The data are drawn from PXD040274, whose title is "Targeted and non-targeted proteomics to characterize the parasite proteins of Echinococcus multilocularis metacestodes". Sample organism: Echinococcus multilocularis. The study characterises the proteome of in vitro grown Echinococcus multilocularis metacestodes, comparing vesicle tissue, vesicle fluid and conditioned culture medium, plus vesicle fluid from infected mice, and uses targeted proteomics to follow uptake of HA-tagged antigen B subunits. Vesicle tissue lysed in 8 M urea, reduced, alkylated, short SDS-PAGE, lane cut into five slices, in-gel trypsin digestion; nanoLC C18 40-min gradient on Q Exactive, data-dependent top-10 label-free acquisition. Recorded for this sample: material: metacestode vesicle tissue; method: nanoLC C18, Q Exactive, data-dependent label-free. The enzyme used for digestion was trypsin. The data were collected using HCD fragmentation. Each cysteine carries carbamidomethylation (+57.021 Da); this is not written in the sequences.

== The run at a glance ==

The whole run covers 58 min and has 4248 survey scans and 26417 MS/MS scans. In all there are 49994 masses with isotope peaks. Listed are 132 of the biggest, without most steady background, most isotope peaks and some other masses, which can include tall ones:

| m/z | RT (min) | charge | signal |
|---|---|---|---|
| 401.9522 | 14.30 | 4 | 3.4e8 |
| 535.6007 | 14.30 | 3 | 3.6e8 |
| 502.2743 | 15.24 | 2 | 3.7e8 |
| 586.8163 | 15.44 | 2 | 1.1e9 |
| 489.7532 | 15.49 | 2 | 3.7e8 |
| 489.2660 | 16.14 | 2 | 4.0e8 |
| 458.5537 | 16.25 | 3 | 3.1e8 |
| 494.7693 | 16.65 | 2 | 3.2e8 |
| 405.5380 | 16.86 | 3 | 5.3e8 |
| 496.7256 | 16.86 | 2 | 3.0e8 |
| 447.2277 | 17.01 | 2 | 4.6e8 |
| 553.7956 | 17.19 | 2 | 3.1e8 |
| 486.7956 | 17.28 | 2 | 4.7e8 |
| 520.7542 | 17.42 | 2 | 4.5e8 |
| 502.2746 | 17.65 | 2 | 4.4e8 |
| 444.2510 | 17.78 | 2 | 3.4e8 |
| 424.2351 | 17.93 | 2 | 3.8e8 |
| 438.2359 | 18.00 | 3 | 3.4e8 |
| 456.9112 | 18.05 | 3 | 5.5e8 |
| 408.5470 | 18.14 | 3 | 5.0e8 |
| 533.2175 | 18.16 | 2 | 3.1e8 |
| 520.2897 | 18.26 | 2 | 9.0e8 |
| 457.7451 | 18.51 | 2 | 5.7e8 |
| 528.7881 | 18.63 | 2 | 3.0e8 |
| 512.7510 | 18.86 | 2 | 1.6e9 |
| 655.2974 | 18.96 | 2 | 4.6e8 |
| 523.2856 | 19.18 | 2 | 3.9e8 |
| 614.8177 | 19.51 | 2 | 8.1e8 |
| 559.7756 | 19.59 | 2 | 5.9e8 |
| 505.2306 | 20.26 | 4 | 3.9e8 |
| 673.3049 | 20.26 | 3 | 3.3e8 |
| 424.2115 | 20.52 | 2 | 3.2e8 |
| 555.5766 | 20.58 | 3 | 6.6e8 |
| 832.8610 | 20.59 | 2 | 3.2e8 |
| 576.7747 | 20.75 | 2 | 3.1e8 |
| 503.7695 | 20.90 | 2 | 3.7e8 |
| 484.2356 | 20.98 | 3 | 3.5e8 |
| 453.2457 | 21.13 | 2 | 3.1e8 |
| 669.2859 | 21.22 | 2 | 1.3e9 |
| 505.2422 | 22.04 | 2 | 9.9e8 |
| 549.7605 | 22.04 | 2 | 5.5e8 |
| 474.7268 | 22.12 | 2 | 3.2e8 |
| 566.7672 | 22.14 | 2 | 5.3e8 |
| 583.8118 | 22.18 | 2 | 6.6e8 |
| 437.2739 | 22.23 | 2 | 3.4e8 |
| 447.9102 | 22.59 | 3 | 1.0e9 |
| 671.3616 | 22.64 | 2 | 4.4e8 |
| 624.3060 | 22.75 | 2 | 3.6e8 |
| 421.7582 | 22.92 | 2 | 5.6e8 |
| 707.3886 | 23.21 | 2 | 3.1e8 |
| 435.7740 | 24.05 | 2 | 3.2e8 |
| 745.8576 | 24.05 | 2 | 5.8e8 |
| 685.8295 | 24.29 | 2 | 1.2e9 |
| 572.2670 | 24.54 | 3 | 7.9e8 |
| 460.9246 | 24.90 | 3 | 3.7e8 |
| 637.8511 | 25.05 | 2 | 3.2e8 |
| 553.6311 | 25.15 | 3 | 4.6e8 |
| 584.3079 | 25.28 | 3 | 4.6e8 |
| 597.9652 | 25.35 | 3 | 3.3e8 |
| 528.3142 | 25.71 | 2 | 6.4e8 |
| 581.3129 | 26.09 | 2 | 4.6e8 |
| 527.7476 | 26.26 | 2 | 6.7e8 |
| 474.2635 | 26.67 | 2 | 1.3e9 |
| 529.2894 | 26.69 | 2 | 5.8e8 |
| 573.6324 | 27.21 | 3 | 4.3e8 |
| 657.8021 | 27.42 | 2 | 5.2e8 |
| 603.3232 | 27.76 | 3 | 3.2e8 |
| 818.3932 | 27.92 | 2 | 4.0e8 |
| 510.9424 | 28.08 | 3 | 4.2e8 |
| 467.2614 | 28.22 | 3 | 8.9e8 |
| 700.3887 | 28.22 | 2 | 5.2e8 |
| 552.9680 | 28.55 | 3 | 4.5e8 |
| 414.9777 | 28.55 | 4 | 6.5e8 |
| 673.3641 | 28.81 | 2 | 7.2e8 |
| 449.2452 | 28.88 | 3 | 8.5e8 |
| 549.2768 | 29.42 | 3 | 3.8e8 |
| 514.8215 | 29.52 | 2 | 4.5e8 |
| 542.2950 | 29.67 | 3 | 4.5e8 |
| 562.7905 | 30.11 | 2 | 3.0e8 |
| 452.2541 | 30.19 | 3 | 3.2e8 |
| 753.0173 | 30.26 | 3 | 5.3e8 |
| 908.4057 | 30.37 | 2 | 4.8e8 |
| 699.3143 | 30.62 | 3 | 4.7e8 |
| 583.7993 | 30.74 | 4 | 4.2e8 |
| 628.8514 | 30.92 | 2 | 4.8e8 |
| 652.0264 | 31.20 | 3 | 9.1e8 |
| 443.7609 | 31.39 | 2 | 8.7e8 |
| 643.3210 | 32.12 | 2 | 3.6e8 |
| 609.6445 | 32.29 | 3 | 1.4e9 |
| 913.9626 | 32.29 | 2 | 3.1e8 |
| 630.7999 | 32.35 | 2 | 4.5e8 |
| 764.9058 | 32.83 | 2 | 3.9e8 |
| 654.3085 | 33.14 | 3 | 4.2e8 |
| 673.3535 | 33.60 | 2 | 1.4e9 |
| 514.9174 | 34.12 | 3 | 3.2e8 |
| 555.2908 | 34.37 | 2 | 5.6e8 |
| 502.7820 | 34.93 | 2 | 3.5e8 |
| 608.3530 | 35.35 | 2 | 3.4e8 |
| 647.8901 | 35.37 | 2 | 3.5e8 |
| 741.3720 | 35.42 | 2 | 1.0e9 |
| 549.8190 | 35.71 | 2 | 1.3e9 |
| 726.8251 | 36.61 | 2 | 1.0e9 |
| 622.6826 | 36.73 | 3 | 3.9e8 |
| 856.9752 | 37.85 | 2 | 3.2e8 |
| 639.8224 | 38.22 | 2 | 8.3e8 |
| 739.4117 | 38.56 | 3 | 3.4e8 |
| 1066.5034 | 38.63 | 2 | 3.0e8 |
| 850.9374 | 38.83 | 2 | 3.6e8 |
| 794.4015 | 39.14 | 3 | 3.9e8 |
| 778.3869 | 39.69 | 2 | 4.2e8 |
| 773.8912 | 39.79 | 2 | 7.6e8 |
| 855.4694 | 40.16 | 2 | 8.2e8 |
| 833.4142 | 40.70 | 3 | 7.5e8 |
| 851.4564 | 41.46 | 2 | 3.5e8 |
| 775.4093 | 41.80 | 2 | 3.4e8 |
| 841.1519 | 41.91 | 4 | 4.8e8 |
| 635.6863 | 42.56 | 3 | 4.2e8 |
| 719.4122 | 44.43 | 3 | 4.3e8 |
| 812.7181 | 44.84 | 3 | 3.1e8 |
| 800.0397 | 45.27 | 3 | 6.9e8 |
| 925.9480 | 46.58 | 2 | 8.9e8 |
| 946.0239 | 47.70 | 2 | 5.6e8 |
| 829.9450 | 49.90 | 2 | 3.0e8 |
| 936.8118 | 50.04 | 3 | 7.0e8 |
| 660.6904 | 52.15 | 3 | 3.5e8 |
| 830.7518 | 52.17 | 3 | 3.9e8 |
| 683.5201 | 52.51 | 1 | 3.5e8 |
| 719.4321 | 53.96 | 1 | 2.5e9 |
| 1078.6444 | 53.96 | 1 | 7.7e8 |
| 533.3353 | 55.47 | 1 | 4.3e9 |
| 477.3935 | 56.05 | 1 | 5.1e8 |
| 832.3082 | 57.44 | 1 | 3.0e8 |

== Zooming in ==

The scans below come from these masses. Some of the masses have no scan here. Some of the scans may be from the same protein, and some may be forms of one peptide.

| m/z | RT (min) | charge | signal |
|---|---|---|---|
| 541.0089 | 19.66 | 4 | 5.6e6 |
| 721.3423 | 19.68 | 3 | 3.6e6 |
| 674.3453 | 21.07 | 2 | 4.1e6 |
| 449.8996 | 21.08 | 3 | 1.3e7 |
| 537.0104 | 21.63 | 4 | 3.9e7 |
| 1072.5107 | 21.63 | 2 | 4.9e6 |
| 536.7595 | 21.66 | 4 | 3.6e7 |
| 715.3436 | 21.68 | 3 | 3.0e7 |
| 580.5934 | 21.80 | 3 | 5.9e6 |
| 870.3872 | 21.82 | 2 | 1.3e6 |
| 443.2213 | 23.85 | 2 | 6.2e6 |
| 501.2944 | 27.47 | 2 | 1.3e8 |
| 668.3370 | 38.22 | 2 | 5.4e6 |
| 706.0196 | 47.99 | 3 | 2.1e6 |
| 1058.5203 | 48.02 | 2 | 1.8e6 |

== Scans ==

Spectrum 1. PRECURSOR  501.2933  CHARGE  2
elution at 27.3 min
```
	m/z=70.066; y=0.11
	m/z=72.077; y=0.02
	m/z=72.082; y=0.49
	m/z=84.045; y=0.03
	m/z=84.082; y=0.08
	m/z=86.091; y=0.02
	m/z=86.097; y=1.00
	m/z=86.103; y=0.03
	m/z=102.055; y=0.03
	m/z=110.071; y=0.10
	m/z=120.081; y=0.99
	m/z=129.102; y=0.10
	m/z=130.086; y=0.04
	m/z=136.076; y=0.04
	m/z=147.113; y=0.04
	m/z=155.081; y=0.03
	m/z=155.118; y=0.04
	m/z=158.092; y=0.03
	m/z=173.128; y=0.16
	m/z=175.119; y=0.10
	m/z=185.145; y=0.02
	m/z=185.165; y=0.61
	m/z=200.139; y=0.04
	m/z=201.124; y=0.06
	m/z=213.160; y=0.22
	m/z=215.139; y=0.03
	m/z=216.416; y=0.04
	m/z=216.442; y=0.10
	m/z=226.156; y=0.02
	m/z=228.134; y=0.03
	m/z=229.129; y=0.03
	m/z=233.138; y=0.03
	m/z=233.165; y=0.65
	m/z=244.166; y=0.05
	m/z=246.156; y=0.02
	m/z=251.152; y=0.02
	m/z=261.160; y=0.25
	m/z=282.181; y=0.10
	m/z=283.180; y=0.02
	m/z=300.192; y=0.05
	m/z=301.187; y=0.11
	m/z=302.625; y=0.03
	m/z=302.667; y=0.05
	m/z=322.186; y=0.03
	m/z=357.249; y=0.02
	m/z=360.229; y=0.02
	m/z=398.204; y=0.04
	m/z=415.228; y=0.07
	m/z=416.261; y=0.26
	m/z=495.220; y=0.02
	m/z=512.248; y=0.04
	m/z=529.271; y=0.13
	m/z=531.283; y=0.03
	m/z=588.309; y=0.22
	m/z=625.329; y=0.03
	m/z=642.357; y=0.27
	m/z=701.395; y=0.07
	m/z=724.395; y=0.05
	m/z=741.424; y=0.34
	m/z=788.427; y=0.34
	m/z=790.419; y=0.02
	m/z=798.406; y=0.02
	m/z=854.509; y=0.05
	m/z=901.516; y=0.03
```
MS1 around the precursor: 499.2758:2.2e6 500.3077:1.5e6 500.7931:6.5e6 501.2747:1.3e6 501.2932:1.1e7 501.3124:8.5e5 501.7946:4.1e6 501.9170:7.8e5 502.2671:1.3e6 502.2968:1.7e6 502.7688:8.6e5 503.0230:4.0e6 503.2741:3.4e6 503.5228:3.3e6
Assigned peaks: 147.113 -> y1+; 244.166 -> y2+; 301.187 -> y3+; 415.228 -> y4+; 529.271 -> y5+; 642.357 -> y6+; 741.424 -> y7+; 854.509 -> y8+; 261.160 -> b2+; 360.229 -> b3+; 701.395 -> b6+; 129.102 -> y1-H2O+; 130.086 -> y1-NH3+; 226.156 -> y2-H2O+; 398.204 -> y4-NH3+; 512.248 -> y5-NH3+; 625.329 -> y6-NH3+; 724.395 -> y7-NH3+; 233.165 -> a2+; 155.081 -> int GP; 200.139 -> int LN-CO; 228.134 -> int LN; 70.066 -> immonium P; 72.082 -> immonium V; 84.082 -> immonium K-NH3; 86.097 -> immonium L/I; 120.081 -> immonium F
Best hit: FLVLNNGPK (confident, 99%)
Protein: Regulator of microtubule dynamics protein 1 (EmuJ_000907600, A0A068Y9G2)
Further peaks fit a co-eluting peptide: VLSIGDGIAR (2+), giving 175.119 -> y1+; 213.160 -> b2+; 246.156 -> y2+; 300.192 -> b3+; 416.261 -> y4+; 588.309 -> y6+; 788.427 -> y8+

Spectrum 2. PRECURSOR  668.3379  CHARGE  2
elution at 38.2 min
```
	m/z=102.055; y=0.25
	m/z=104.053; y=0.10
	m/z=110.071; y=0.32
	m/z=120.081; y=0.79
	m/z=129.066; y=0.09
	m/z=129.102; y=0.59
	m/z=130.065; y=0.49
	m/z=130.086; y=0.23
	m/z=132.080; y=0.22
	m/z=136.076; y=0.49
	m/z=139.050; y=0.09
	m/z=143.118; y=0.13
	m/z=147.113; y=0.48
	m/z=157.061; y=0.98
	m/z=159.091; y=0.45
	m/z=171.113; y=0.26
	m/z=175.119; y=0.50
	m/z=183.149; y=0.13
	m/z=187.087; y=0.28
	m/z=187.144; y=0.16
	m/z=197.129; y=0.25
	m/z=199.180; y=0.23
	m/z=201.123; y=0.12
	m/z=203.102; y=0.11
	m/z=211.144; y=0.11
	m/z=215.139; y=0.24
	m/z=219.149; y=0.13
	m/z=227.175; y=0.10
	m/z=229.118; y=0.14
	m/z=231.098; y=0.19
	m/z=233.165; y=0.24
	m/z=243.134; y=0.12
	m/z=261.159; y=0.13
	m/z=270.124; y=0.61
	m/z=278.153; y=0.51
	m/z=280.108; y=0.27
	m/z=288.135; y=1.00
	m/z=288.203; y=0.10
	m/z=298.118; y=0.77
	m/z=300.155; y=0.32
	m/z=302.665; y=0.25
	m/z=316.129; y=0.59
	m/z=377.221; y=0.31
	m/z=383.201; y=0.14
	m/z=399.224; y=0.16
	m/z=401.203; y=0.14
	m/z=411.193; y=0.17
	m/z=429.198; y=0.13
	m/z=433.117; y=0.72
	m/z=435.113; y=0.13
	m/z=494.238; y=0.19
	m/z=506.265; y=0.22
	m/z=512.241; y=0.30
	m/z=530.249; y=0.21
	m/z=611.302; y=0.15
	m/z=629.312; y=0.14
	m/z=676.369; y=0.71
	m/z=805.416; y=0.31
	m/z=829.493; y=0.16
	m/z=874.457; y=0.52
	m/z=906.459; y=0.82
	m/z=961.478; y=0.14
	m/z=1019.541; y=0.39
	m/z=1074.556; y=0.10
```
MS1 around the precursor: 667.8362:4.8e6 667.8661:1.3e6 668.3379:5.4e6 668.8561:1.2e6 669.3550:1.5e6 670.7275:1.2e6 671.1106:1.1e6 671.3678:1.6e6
Assigned peaks: 147.113 -> y1+; 278.153 -> y2+; 377.221 -> y3+; 506.265 -> y4+; 676.369 -> y6+; 805.416 -> y7+; 906.459 -> y8+; 1019.541 -> y9+; 316.129 -> b2+; 129.102 -> y1-H2O+; 130.086 -> y1-NH3+; 298.118 -> b2-H2O+; 102.055 -> a1+; 288.135 -> a2+; 300.155 -> int EGL; 399.224 -> int GLEV; 401.203 -> int ITEG; 429.198 -> int EGLE; 104.053 -> immonium M; 159.091 -> immonium W
Best hit: EWITEGLEVMK with an M+1 precursor (confident, 99%)
Protein: Regulator of microtubule dynamics protein 1 (EmuJ_000907600, A0A068Y9G2)

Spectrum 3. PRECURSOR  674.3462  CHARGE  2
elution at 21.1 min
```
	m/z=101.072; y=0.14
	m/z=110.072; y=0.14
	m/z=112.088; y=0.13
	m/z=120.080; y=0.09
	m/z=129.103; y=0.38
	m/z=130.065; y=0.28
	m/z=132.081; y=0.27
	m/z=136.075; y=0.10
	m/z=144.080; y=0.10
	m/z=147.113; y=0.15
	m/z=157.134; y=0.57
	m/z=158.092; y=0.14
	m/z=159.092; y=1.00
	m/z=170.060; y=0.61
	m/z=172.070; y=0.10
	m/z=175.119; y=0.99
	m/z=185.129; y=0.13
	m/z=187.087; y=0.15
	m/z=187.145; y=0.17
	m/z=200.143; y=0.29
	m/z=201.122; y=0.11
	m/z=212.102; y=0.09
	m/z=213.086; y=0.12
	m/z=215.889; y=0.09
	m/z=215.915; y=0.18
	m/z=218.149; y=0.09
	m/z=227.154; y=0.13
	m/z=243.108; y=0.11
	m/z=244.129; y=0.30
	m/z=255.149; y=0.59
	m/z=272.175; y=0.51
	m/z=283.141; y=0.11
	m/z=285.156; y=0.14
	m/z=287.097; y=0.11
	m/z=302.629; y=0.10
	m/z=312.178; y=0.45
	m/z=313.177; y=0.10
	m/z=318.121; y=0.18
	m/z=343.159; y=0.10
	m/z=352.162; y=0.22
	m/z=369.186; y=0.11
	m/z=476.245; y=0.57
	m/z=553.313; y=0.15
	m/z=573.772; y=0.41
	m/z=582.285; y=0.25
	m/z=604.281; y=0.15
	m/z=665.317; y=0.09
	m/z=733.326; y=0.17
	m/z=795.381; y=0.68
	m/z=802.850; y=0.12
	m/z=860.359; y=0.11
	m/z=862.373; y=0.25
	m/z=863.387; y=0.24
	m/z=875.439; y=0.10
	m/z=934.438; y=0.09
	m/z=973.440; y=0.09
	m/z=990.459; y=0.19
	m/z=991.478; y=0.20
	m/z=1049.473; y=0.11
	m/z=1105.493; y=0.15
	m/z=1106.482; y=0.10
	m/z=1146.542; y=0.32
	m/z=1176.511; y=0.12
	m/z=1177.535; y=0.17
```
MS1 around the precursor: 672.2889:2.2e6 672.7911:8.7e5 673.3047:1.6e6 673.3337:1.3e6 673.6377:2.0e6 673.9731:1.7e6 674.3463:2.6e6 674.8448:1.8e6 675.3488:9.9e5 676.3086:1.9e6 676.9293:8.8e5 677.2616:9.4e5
Assigned peaks: 175.119 -> y1+; 795.381 -> y6+; 476.245 -> y7++; 582.285 -> y9++; 185.129 -> b2+; 553.313 -> b5+; 158.092 -> y1-NH3+; 318.121 -> y2-NH3+; 1146.542 -> y9-NH3+; 573.772 -> y9-NH3++; 157.134 -> a2+; 369.186 -> int PDR; 112.088 -> immonium R-NH3; 136.075 -> immonium Y
Best hit: ALPDRPYTVCR (fairly confident, 90%)
Protein: Regulator of microtubule dynamics protein 1 (EmuJ_000907600, A0A068Y9G2)
Further peaks fit a co-eluting peptide: WLDGNQQADKEEYEHR (3+), giving 312.178 -> y2+; 604.281 -> y4+; 733.326 -> y5+; 862.373 -> y6+; 990.459 -> y7+; 1105.493 -> y8+

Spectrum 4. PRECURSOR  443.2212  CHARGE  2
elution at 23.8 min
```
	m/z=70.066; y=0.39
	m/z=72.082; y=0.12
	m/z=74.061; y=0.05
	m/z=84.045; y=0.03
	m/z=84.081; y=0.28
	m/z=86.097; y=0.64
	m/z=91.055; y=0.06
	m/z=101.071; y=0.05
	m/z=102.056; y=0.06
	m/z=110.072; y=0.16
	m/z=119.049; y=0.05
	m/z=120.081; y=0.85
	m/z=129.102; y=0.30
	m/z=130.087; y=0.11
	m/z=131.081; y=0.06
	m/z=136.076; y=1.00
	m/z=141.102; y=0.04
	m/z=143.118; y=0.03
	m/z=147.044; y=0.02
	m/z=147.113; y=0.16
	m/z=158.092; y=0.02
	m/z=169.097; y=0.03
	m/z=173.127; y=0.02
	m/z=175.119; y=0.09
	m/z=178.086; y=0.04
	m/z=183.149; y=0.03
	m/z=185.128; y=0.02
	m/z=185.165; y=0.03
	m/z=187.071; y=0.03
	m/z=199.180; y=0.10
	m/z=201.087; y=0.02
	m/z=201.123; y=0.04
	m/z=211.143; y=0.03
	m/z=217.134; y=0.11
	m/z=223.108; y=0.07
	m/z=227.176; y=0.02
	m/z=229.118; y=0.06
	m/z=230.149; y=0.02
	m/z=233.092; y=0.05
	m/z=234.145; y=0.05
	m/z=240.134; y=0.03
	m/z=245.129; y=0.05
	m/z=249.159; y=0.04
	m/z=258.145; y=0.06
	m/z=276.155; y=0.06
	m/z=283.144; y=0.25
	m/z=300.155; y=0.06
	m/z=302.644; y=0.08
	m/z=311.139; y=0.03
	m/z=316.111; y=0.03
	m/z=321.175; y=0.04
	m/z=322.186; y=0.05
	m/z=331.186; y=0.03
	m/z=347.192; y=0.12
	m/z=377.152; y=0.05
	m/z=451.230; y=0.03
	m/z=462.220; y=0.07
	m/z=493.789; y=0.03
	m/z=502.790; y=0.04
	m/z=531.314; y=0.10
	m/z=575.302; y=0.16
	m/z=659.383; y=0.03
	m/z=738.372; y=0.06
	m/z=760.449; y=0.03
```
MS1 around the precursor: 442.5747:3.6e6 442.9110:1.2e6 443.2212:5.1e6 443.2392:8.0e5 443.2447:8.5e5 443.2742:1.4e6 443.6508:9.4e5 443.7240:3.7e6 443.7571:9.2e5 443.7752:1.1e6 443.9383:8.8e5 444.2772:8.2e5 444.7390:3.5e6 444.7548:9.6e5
Assigned peaks: 147.113 -> y1+; 276.155 -> y2+; 347.192 -> y3+; 462.220 -> y4+; 575.302 -> y5+; 738.372 -> y6+; 311.139 -> b2+; 129.102 -> y1-H2O+; 130.087 -> y1-NH3+; 258.145 -> y2-H2O+; 283.144 -> a2+; 187.071 -> int DA; 201.087 -> int AE; 201.123 -> int LD-CO; 229.118 -> int LD; 300.155 -> int LDA; 84.045 -> immonium E-H2O; 84.081 -> immonium K-NH3; 86.097 -> immonium L/I; 102.056 -> immonium E; 120.081 -> immonium F; 136.076 -> immonium Y
Best hit: FYLDAEK (confident, 99%)
Protein: Regulator of microtubule dynamics protein 1 (EmuJ_000907600, A0A068Y9G2)

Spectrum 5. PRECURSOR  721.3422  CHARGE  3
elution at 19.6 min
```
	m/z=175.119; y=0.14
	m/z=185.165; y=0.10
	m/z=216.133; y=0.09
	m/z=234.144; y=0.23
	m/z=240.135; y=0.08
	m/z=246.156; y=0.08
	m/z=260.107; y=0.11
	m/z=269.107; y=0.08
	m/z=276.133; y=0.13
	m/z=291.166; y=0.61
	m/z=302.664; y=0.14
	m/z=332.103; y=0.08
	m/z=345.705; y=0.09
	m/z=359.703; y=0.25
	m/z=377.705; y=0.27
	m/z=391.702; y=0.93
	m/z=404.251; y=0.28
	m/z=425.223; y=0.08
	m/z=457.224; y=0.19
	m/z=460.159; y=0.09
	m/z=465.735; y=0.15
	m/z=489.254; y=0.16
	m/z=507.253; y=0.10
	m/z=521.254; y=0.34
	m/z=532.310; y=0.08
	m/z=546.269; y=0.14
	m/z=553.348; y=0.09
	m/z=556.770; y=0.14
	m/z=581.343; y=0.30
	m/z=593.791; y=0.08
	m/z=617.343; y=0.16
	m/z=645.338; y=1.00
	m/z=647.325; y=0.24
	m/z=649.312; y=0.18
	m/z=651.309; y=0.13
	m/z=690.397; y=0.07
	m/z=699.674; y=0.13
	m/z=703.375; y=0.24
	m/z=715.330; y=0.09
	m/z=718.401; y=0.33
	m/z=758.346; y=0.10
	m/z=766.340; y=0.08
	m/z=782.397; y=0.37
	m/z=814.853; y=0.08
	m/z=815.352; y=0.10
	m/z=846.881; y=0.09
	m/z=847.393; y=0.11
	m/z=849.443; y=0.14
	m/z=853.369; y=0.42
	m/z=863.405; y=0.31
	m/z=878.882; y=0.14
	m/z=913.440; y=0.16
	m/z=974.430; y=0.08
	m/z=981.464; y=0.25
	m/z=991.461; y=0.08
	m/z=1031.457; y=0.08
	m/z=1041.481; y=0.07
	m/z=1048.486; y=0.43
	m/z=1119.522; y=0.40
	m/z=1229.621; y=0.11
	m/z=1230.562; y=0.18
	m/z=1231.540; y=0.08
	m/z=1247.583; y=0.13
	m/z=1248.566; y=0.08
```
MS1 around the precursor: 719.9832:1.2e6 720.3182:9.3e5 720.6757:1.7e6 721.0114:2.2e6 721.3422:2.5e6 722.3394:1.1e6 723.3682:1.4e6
Assigned peaks: 234.144 -> y2+; 291.166 -> y3+; 404.251 -> y4+; 532.310 -> y5+; 703.375 -> y7+; 863.405 -> y8+; 991.461 -> y9+; 1048.486 -> y10+; 1119.522 -> y11+; 1247.583 -> y12+; 758.346 -> y14++; 546.269 -> b4+; 645.338 -> b5+; 782.397 -> b6+; 391.702 -> b6++; 913.440 -> b7+; 457.224 -> b7++; 521.254 -> b8++; 556.770 -> b9++; 649.312 -> b11++; 814.853 -> b14++; 878.882 -> b15++; 216.133 -> y2-H2O+; 974.430 -> y9-NH3+; 1031.457 -> y10-NH3+; 1230.562 -> y12-NH3+; 581.343 -> b5-CH4SO+; 718.401 -> b6-CH4SO+; 849.443 -> b7-CH4SO+; 617.343 -> a5+; 260.107 -> int MQ; 269.107 -> int HM; 332.103 -> int CGN; 460.159 -> int QCGN; 815.352 -> b14++ iso1
Best hit: M[Oxidation]RELVHMQAGQCGNQIGSK with an M+2 precursor (confident, 99%)
Protein: Tubulin beta-3 chain (TUB-3, Q9NFZ5)

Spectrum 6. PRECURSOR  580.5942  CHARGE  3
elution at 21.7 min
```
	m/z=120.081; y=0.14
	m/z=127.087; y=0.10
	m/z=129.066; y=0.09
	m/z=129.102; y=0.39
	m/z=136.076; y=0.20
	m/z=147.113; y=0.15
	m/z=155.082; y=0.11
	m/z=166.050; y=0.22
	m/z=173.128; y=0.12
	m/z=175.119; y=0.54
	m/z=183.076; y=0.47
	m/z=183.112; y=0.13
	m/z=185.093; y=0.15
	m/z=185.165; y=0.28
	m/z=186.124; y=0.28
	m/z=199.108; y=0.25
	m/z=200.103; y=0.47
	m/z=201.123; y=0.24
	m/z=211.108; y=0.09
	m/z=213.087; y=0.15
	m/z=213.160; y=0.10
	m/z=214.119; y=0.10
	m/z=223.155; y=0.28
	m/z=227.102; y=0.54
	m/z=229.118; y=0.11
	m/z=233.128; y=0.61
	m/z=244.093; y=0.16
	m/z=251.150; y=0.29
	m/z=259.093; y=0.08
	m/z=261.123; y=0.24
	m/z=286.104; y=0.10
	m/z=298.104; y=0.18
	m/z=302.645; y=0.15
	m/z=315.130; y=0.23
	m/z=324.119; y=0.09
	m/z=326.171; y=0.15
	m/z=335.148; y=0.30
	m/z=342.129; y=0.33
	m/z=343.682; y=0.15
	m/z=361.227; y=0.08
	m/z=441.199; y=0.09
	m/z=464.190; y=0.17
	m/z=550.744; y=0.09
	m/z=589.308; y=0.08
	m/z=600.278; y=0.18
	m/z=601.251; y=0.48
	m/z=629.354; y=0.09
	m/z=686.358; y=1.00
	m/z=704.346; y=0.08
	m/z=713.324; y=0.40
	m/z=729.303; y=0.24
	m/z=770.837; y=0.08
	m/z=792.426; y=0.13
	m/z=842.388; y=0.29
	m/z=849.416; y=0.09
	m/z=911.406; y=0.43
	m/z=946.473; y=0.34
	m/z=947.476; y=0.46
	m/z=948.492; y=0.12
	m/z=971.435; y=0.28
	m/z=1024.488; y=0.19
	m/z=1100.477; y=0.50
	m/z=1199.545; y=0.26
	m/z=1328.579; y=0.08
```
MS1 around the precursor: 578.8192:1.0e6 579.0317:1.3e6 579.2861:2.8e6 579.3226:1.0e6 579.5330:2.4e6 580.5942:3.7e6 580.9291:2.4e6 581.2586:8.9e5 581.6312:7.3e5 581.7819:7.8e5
Assigned peaks: 175.119 -> y1+; 335.148 -> y2+; 464.190 -> y3+; 601.251 -> y4+; 729.303 -> y5+; 842.388 -> y6+; 971.435 -> y7+; 1100.477 -> y8+; 550.744 -> y8++; 1199.545 -> y9+; 600.278 -> y9++; 1328.579 -> y10+; 713.324 -> y11++; 770.837 -> y12++; 200.103 -> b2+; 315.130 -> b3+; 183.076 -> b2-NH3+; 298.104 -> b3-NH3+; 324.119 -> int DPE-H2O; 326.171 -> int PEV; 342.129 -> int DPE; 441.199 -> int DPEV
Best hit: AQDPEVEELQHECR (confident, 99%)
Protein: Regulator of microtubule dynamics protein 1 (EmuJ_000907600, A0A068Y9G2)

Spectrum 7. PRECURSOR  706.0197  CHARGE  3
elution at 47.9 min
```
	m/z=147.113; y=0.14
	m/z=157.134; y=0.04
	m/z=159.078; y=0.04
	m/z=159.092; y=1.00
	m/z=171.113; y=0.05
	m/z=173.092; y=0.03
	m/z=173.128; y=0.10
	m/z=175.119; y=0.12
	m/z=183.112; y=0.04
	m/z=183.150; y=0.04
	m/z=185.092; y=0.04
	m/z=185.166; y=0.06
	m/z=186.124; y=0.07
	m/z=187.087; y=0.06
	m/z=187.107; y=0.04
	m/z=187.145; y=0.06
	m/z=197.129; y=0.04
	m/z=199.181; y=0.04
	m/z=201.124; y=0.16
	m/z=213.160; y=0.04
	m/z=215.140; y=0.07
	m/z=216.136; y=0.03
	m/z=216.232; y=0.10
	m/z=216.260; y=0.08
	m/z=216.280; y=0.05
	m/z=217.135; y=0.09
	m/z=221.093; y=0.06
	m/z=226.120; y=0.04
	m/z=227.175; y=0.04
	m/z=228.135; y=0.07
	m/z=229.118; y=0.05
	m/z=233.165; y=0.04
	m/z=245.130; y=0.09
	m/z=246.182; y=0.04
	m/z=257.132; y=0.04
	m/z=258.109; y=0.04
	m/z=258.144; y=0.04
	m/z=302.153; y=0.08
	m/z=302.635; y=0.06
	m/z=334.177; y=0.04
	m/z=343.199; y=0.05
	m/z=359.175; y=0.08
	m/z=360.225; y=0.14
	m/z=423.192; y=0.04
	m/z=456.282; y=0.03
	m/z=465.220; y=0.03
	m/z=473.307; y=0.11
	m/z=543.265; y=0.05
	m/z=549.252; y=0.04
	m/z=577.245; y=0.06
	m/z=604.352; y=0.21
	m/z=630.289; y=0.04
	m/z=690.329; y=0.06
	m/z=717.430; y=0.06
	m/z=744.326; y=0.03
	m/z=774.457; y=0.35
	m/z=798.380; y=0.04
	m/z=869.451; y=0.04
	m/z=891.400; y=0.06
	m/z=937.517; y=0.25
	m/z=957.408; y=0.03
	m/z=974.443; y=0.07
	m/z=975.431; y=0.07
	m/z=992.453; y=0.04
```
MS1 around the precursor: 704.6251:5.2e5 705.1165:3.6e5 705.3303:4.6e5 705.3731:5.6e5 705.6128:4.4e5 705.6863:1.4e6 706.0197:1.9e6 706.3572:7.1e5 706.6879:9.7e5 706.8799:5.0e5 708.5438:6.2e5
Assigned peaks: 147.113 -> y1+; 246.182 -> y2+; 360.225 -> y3+; 473.307 -> y4+; 604.352 -> y5+; 717.430 -> y6+; 774.457 -> y7+; 937.517 -> y8+; 245.130 -> b2+; 577.245 -> b5+; 690.329 -> b6+; 891.400 -> b8+; 992.453 -> b9+; 343.199 -> y3-NH3+; 456.282 -> y4-NH3+; 974.443 -> b9-H2O+; 975.431 -> b9-NH3+; 217.135 -> a2+; 549.252 -> a5+; 171.113 -> int GI; 173.092 -> int TA; 173.128 -> int LS-CO; 183.112 -> int LS-H2O; 201.124 -> int LS; 221.093 -> int YG; 228.135 -> int LN; 302.153 -> int GIM; 334.177 -> int YGI; 359.175 -> int MLN; 465.220 -> int YGIM; 630.289 -> int PTACLS; 159.092 -> immonium W
Best hit: FPTACLSNTWYGIMLNVK with an M+1 precursor (confident, 99%)
Protein: Regulator of microtubule dynamics protein 1 (EmuJ_000907600, A0A068Y9G2)

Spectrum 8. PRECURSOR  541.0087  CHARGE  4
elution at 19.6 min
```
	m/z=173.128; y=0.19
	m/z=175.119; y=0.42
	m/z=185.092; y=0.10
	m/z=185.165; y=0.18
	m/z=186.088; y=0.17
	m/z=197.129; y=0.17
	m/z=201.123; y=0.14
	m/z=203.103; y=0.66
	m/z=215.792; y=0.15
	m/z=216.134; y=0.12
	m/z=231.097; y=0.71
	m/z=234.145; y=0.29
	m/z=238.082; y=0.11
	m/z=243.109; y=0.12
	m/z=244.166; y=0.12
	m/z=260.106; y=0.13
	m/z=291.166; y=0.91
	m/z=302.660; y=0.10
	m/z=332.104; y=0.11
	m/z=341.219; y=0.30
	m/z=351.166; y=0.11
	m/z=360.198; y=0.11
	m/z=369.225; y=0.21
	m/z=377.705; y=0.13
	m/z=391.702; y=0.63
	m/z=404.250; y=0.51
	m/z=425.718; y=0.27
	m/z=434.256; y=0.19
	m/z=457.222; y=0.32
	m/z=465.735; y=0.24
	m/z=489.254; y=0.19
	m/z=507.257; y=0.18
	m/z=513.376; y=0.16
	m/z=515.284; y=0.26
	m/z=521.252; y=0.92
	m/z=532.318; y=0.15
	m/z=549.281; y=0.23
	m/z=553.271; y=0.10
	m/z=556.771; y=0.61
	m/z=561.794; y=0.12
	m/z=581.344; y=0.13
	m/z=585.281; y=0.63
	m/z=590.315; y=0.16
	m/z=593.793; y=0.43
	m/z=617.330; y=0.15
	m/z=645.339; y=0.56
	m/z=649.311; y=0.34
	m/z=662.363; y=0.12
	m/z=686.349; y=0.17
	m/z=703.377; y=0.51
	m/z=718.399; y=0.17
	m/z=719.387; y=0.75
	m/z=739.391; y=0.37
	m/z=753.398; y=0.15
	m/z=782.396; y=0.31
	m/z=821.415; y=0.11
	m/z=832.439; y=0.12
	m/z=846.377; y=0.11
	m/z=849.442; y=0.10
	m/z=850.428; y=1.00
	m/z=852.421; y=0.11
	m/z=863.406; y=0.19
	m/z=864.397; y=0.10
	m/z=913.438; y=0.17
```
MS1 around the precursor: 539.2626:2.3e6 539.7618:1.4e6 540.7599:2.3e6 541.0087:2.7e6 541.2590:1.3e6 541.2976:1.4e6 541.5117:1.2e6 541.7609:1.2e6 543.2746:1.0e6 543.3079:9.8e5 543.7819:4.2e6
Assigned peaks: 234.145 -> y2+; 291.166 -> y3+; 404.250 -> y4+; 703.377 -> y7+; 863.406 -> y8+; 645.339 -> b5+; 782.396 -> b6+; 391.702 -> b6++; 913.438 -> b7+; 457.222 -> b7++; 521.252 -> b8++; 556.771 -> b9++; 585.281 -> b10++; 649.311 -> b11++; 216.134 -> y2-H2O+; 515.284 -> y5-NH3+; 686.349 -> y7-NH3+; 846.377 -> y8-NH3+; 581.344 -> b5-CH4SO+; 718.399 -> b6-CH4SO+; 849.442 -> b7-CH4SO+; 186.088 -> int GQ; 243.109 -> int NQ; 260.106 -> int MQ; 332.104 -> int CGN
Best hit: M[Oxidation]RELVHMQAGQCGNQIGSK with an M+1 precursor (confident, 99%)
Protein: Tubulin beta-3 chain (TUB-3, Q9NFZ5)

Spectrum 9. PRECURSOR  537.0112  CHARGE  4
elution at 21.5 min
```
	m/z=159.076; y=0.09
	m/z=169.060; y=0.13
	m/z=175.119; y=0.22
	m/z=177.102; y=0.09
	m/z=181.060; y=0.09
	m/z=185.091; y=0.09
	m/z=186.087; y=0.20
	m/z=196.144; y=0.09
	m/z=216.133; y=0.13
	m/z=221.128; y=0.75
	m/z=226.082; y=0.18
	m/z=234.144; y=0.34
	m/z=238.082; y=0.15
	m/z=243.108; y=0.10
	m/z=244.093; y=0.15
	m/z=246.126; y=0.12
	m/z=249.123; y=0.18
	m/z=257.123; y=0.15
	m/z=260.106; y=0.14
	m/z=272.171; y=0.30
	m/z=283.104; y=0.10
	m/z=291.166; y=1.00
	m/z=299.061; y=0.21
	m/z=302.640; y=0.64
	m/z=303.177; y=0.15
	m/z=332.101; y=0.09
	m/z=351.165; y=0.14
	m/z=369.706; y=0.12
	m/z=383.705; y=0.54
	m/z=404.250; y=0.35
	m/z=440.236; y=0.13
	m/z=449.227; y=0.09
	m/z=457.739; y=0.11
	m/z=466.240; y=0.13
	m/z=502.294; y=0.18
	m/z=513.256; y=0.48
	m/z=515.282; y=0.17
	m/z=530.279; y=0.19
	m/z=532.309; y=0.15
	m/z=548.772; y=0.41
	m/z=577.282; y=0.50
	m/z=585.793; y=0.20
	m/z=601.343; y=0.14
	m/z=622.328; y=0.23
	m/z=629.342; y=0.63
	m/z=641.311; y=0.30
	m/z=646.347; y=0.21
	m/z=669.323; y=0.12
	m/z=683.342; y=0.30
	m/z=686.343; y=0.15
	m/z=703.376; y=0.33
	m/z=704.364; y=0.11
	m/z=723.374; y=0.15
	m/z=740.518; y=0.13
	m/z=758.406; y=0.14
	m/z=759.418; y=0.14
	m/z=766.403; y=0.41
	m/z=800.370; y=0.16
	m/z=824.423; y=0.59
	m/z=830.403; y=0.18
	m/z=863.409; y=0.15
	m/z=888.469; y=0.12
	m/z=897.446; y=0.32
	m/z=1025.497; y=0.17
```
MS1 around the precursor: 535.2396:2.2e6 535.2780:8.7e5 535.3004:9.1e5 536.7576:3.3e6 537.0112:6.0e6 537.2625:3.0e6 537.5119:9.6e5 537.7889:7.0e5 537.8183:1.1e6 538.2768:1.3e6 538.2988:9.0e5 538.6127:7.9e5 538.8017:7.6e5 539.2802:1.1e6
Assigned peaks: 234.144 -> y2+; 291.166 -> y3+; 404.250 -> y4+; 532.309 -> y5+; 646.347 -> y6+; 703.376 -> y7+; 863.409 -> y8+; 530.279 -> b4+; 629.342 -> b5+; 766.403 -> b6+; 383.705 -> b6++; 897.446 -> b7+; 449.227 -> b7++; 1025.497 -> b8+; 513.256 -> b8++; 548.772 -> b9++; 577.282 -> b10++; 641.311 -> b11++; 216.133 -> y2-H2O+; 515.282 -> y5-NH3+; 686.343 -> y7-NH3+; 257.123 -> b4-NH3++; 186.087 -> int GQ; 243.108 -> int NQ; 260.106 -> int MQ; 332.101 -> int CGN
Best hit: MRELVHMQAGQCGNQIGSK with an M+1 precursor (confident, 99%)
Protein: Tubulin beta-3 chain (TUB-3, Q9NFZ5)

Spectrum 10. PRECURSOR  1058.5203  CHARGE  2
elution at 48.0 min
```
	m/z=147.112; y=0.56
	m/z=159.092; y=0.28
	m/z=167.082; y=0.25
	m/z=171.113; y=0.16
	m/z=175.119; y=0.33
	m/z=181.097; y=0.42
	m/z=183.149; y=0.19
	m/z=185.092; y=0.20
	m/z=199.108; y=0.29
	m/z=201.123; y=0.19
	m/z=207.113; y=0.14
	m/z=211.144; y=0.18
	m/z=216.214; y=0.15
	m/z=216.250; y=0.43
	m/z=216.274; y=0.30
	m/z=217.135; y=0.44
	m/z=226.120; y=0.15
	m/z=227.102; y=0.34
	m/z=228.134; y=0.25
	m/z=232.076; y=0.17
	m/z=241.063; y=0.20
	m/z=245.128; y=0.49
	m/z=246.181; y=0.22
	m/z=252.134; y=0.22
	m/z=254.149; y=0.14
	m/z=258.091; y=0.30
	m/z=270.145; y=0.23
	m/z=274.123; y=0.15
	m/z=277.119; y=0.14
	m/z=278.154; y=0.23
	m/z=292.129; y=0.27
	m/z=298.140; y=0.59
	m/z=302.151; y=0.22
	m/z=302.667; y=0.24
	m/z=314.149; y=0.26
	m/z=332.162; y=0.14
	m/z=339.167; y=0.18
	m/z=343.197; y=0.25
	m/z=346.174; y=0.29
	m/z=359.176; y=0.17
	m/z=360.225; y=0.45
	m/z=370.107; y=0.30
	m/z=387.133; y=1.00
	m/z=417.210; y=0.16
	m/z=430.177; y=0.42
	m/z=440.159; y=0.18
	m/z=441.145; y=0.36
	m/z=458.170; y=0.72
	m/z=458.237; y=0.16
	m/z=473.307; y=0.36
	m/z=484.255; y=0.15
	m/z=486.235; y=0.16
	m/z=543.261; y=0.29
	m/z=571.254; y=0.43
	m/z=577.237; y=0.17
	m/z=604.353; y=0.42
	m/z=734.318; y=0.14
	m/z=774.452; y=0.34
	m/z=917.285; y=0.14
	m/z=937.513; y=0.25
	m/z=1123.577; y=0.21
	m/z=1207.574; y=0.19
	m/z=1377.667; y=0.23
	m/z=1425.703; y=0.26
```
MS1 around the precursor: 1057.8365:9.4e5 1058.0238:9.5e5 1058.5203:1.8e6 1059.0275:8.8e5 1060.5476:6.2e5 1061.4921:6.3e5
Assigned peaks: 147.112 -> y1+; 246.181 -> y2+; 360.225 -> y3+; 473.307 -> y4+; 604.353 -> y5+; 774.452 -> y7+; 937.513 -> y8+; 1123.577 -> y9+; 1425.703 -> y12+; 245.128 -> b2+; 346.174 -> b3+; 417.210 -> b4+; 577.237 -> b5+; 343.197 -> y3-NH3+; 217.135 -> a2+; 252.134 -> int PTA-H2O; 270.145 -> int PTA; 302.151 -> int GIM; 359.176 -> int MLN; 430.177 -> int PTAC; 543.261 -> int PTACL; 159.092 -> immonium W
Best hit: FPTACLSNTWYGIMLNVK with an M+1 precursor (fairly confident, 95%)
Protein: Regulator of microtubule dynamics protein 1 (EmuJ_000907600, A0A068Y9G2)

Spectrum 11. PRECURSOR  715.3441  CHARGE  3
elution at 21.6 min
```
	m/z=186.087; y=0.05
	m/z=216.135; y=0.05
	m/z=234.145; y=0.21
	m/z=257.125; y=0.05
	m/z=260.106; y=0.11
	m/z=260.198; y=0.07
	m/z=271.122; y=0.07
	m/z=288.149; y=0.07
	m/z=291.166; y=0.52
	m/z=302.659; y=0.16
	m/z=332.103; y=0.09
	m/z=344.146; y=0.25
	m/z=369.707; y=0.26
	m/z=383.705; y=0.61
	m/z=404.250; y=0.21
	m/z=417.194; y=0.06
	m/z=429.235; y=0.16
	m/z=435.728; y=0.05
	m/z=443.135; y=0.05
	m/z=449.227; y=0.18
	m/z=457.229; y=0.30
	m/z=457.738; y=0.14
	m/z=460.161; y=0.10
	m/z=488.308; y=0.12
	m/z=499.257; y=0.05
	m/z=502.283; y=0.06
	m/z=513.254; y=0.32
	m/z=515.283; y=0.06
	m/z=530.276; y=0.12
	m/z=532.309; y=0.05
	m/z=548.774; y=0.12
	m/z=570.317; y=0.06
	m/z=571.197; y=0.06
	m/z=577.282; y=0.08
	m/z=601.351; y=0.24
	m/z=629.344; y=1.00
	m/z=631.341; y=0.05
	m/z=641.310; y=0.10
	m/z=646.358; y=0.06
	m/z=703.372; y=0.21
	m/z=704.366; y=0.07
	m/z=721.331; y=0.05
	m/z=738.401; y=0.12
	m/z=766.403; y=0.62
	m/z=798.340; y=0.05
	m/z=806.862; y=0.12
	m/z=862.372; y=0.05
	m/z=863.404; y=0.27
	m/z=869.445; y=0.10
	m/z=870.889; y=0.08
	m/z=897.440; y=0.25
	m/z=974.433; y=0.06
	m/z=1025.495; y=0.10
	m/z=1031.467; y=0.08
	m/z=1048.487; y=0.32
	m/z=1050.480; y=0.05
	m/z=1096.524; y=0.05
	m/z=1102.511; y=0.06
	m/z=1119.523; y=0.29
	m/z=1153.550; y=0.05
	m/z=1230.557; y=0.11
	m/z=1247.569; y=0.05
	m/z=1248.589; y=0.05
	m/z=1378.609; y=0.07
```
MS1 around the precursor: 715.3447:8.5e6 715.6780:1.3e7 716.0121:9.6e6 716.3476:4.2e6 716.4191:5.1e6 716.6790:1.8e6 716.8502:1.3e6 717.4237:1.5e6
Assigned peaks: 234.145 -> y2+; 291.166 -> y3+; 404.250 -> y4+; 532.309 -> y5+; 646.358 -> y6+; 703.372 -> y7+; 863.404 -> y8+; 1048.487 -> y10+; 1119.523 -> y11+; 1247.569 -> y12+; 1378.609 -> y13+; 288.149 -> b2+; 417.194 -> b3+; 530.276 -> b4+; 629.344 -> b5+; 766.403 -> b6+; 383.705 -> b6++; 897.440 -> b7+; 449.227 -> b7++; 1025.495 -> b8+; 513.254 -> b8++; 548.774 -> b9++; 1153.550 -> b10+; 577.282 -> b10++; 641.310 -> b11++; 721.331 -> b12++; 806.862 -> b14++; 870.889 -> b15++; 216.135 -> y2-H2O+; 515.283 -> y5-NH3+; 974.433 -> y9-NH3+; 1031.467 -> y10-NH3+; 1230.557 -> y12-NH3+; 271.122 -> b2-NH3+; 257.125 -> b4-NH3++; 798.340 -> b14-NH3++; 862.372 -> b15-NH3++; 502.283 -> a4+; 601.351 -> a5+; 869.445 -> a7+; 186.087 -> int GQ; 260.106 -> int MQ; 332.103 -> int CGN; 460.161 -> int QCGN
Best hit: MRELVHMQAGQCGNQIGSK (confident, 99%)
Protein: Tubulin beta-3 chain (TUB-3, Q9NFZ5)

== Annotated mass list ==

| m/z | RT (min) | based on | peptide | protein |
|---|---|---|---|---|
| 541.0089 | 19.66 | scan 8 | M[Oxidation]RELVHMQAGQCGNQIGSK with an M+1 precursor | TUB-3 |
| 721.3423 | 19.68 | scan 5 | M[Oxidation]RELVHMQAGQCGNQIGSK with an M+2 precursor | TUB-3 |
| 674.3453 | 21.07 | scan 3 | ALPDRPYTVCR | Regulator of microtubule dynamics protein 1 (A0A068Y9G2) |
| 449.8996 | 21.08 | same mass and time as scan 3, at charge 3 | ALPDRPYTVCR | Regulator of microtubule dynamics protein 1 (A0A068Y9G2) |
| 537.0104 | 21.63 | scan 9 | MRELVHMQAGQCGNQIGSK with an M+1 precursor | TUB-3 |
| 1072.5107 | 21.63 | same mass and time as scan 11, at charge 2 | MRELVHMQAGQCGNQIGSK | TUB-3 |
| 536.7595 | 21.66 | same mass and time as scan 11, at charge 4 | MRELVHMQAGQCGNQIGSK | TUB-3 |
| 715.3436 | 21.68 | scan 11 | MRELVHMQAGQCGNQIGSK | TUB-3 |
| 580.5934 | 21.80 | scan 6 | AQDPEVEELQHECR | Regulator of microtubule dynamics protein 1 (A0A068Y9G2) |
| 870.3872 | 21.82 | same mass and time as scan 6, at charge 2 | AQDPEVEELQHECR | Regulator of microtubule dynamics protein 1 (A0A068Y9G2) |
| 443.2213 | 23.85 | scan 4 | FYLDAEK | Regulator of microtubule dynamics protein 1 (A0A068Y9G2) |
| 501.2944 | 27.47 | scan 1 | FLVLNNGPK | Regulator of microtubule dynamics protein 1 (A0A068Y9G2) |
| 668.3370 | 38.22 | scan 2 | EWITEGLEVMK with an M+1 precursor | Regulator of microtubule dynamics protein 1 (A0A068Y9G2) |
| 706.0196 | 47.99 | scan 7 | FPTACLSNTWYGIMLNVK with an M+1 precursor | Regulator of microtubule dynamics protein 1 (A0A068Y9G2) |
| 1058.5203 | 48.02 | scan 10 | FPTACLSNTWYGIMLNVK with an M+1 precursor | Regulator of microtubule dynamics protein 1 (A0A068Y9G2) |

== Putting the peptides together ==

- Scans 1, 2, 3, 4, 6, 7 and 10: 6 peptides of Regulator of microtubule dynamics protein 1 (EmuJ_000907600, A0A068Y9G2). These scans cover residues 49-57, 64-74, 80-97, 170-187 and 213-226 of its 230 residues.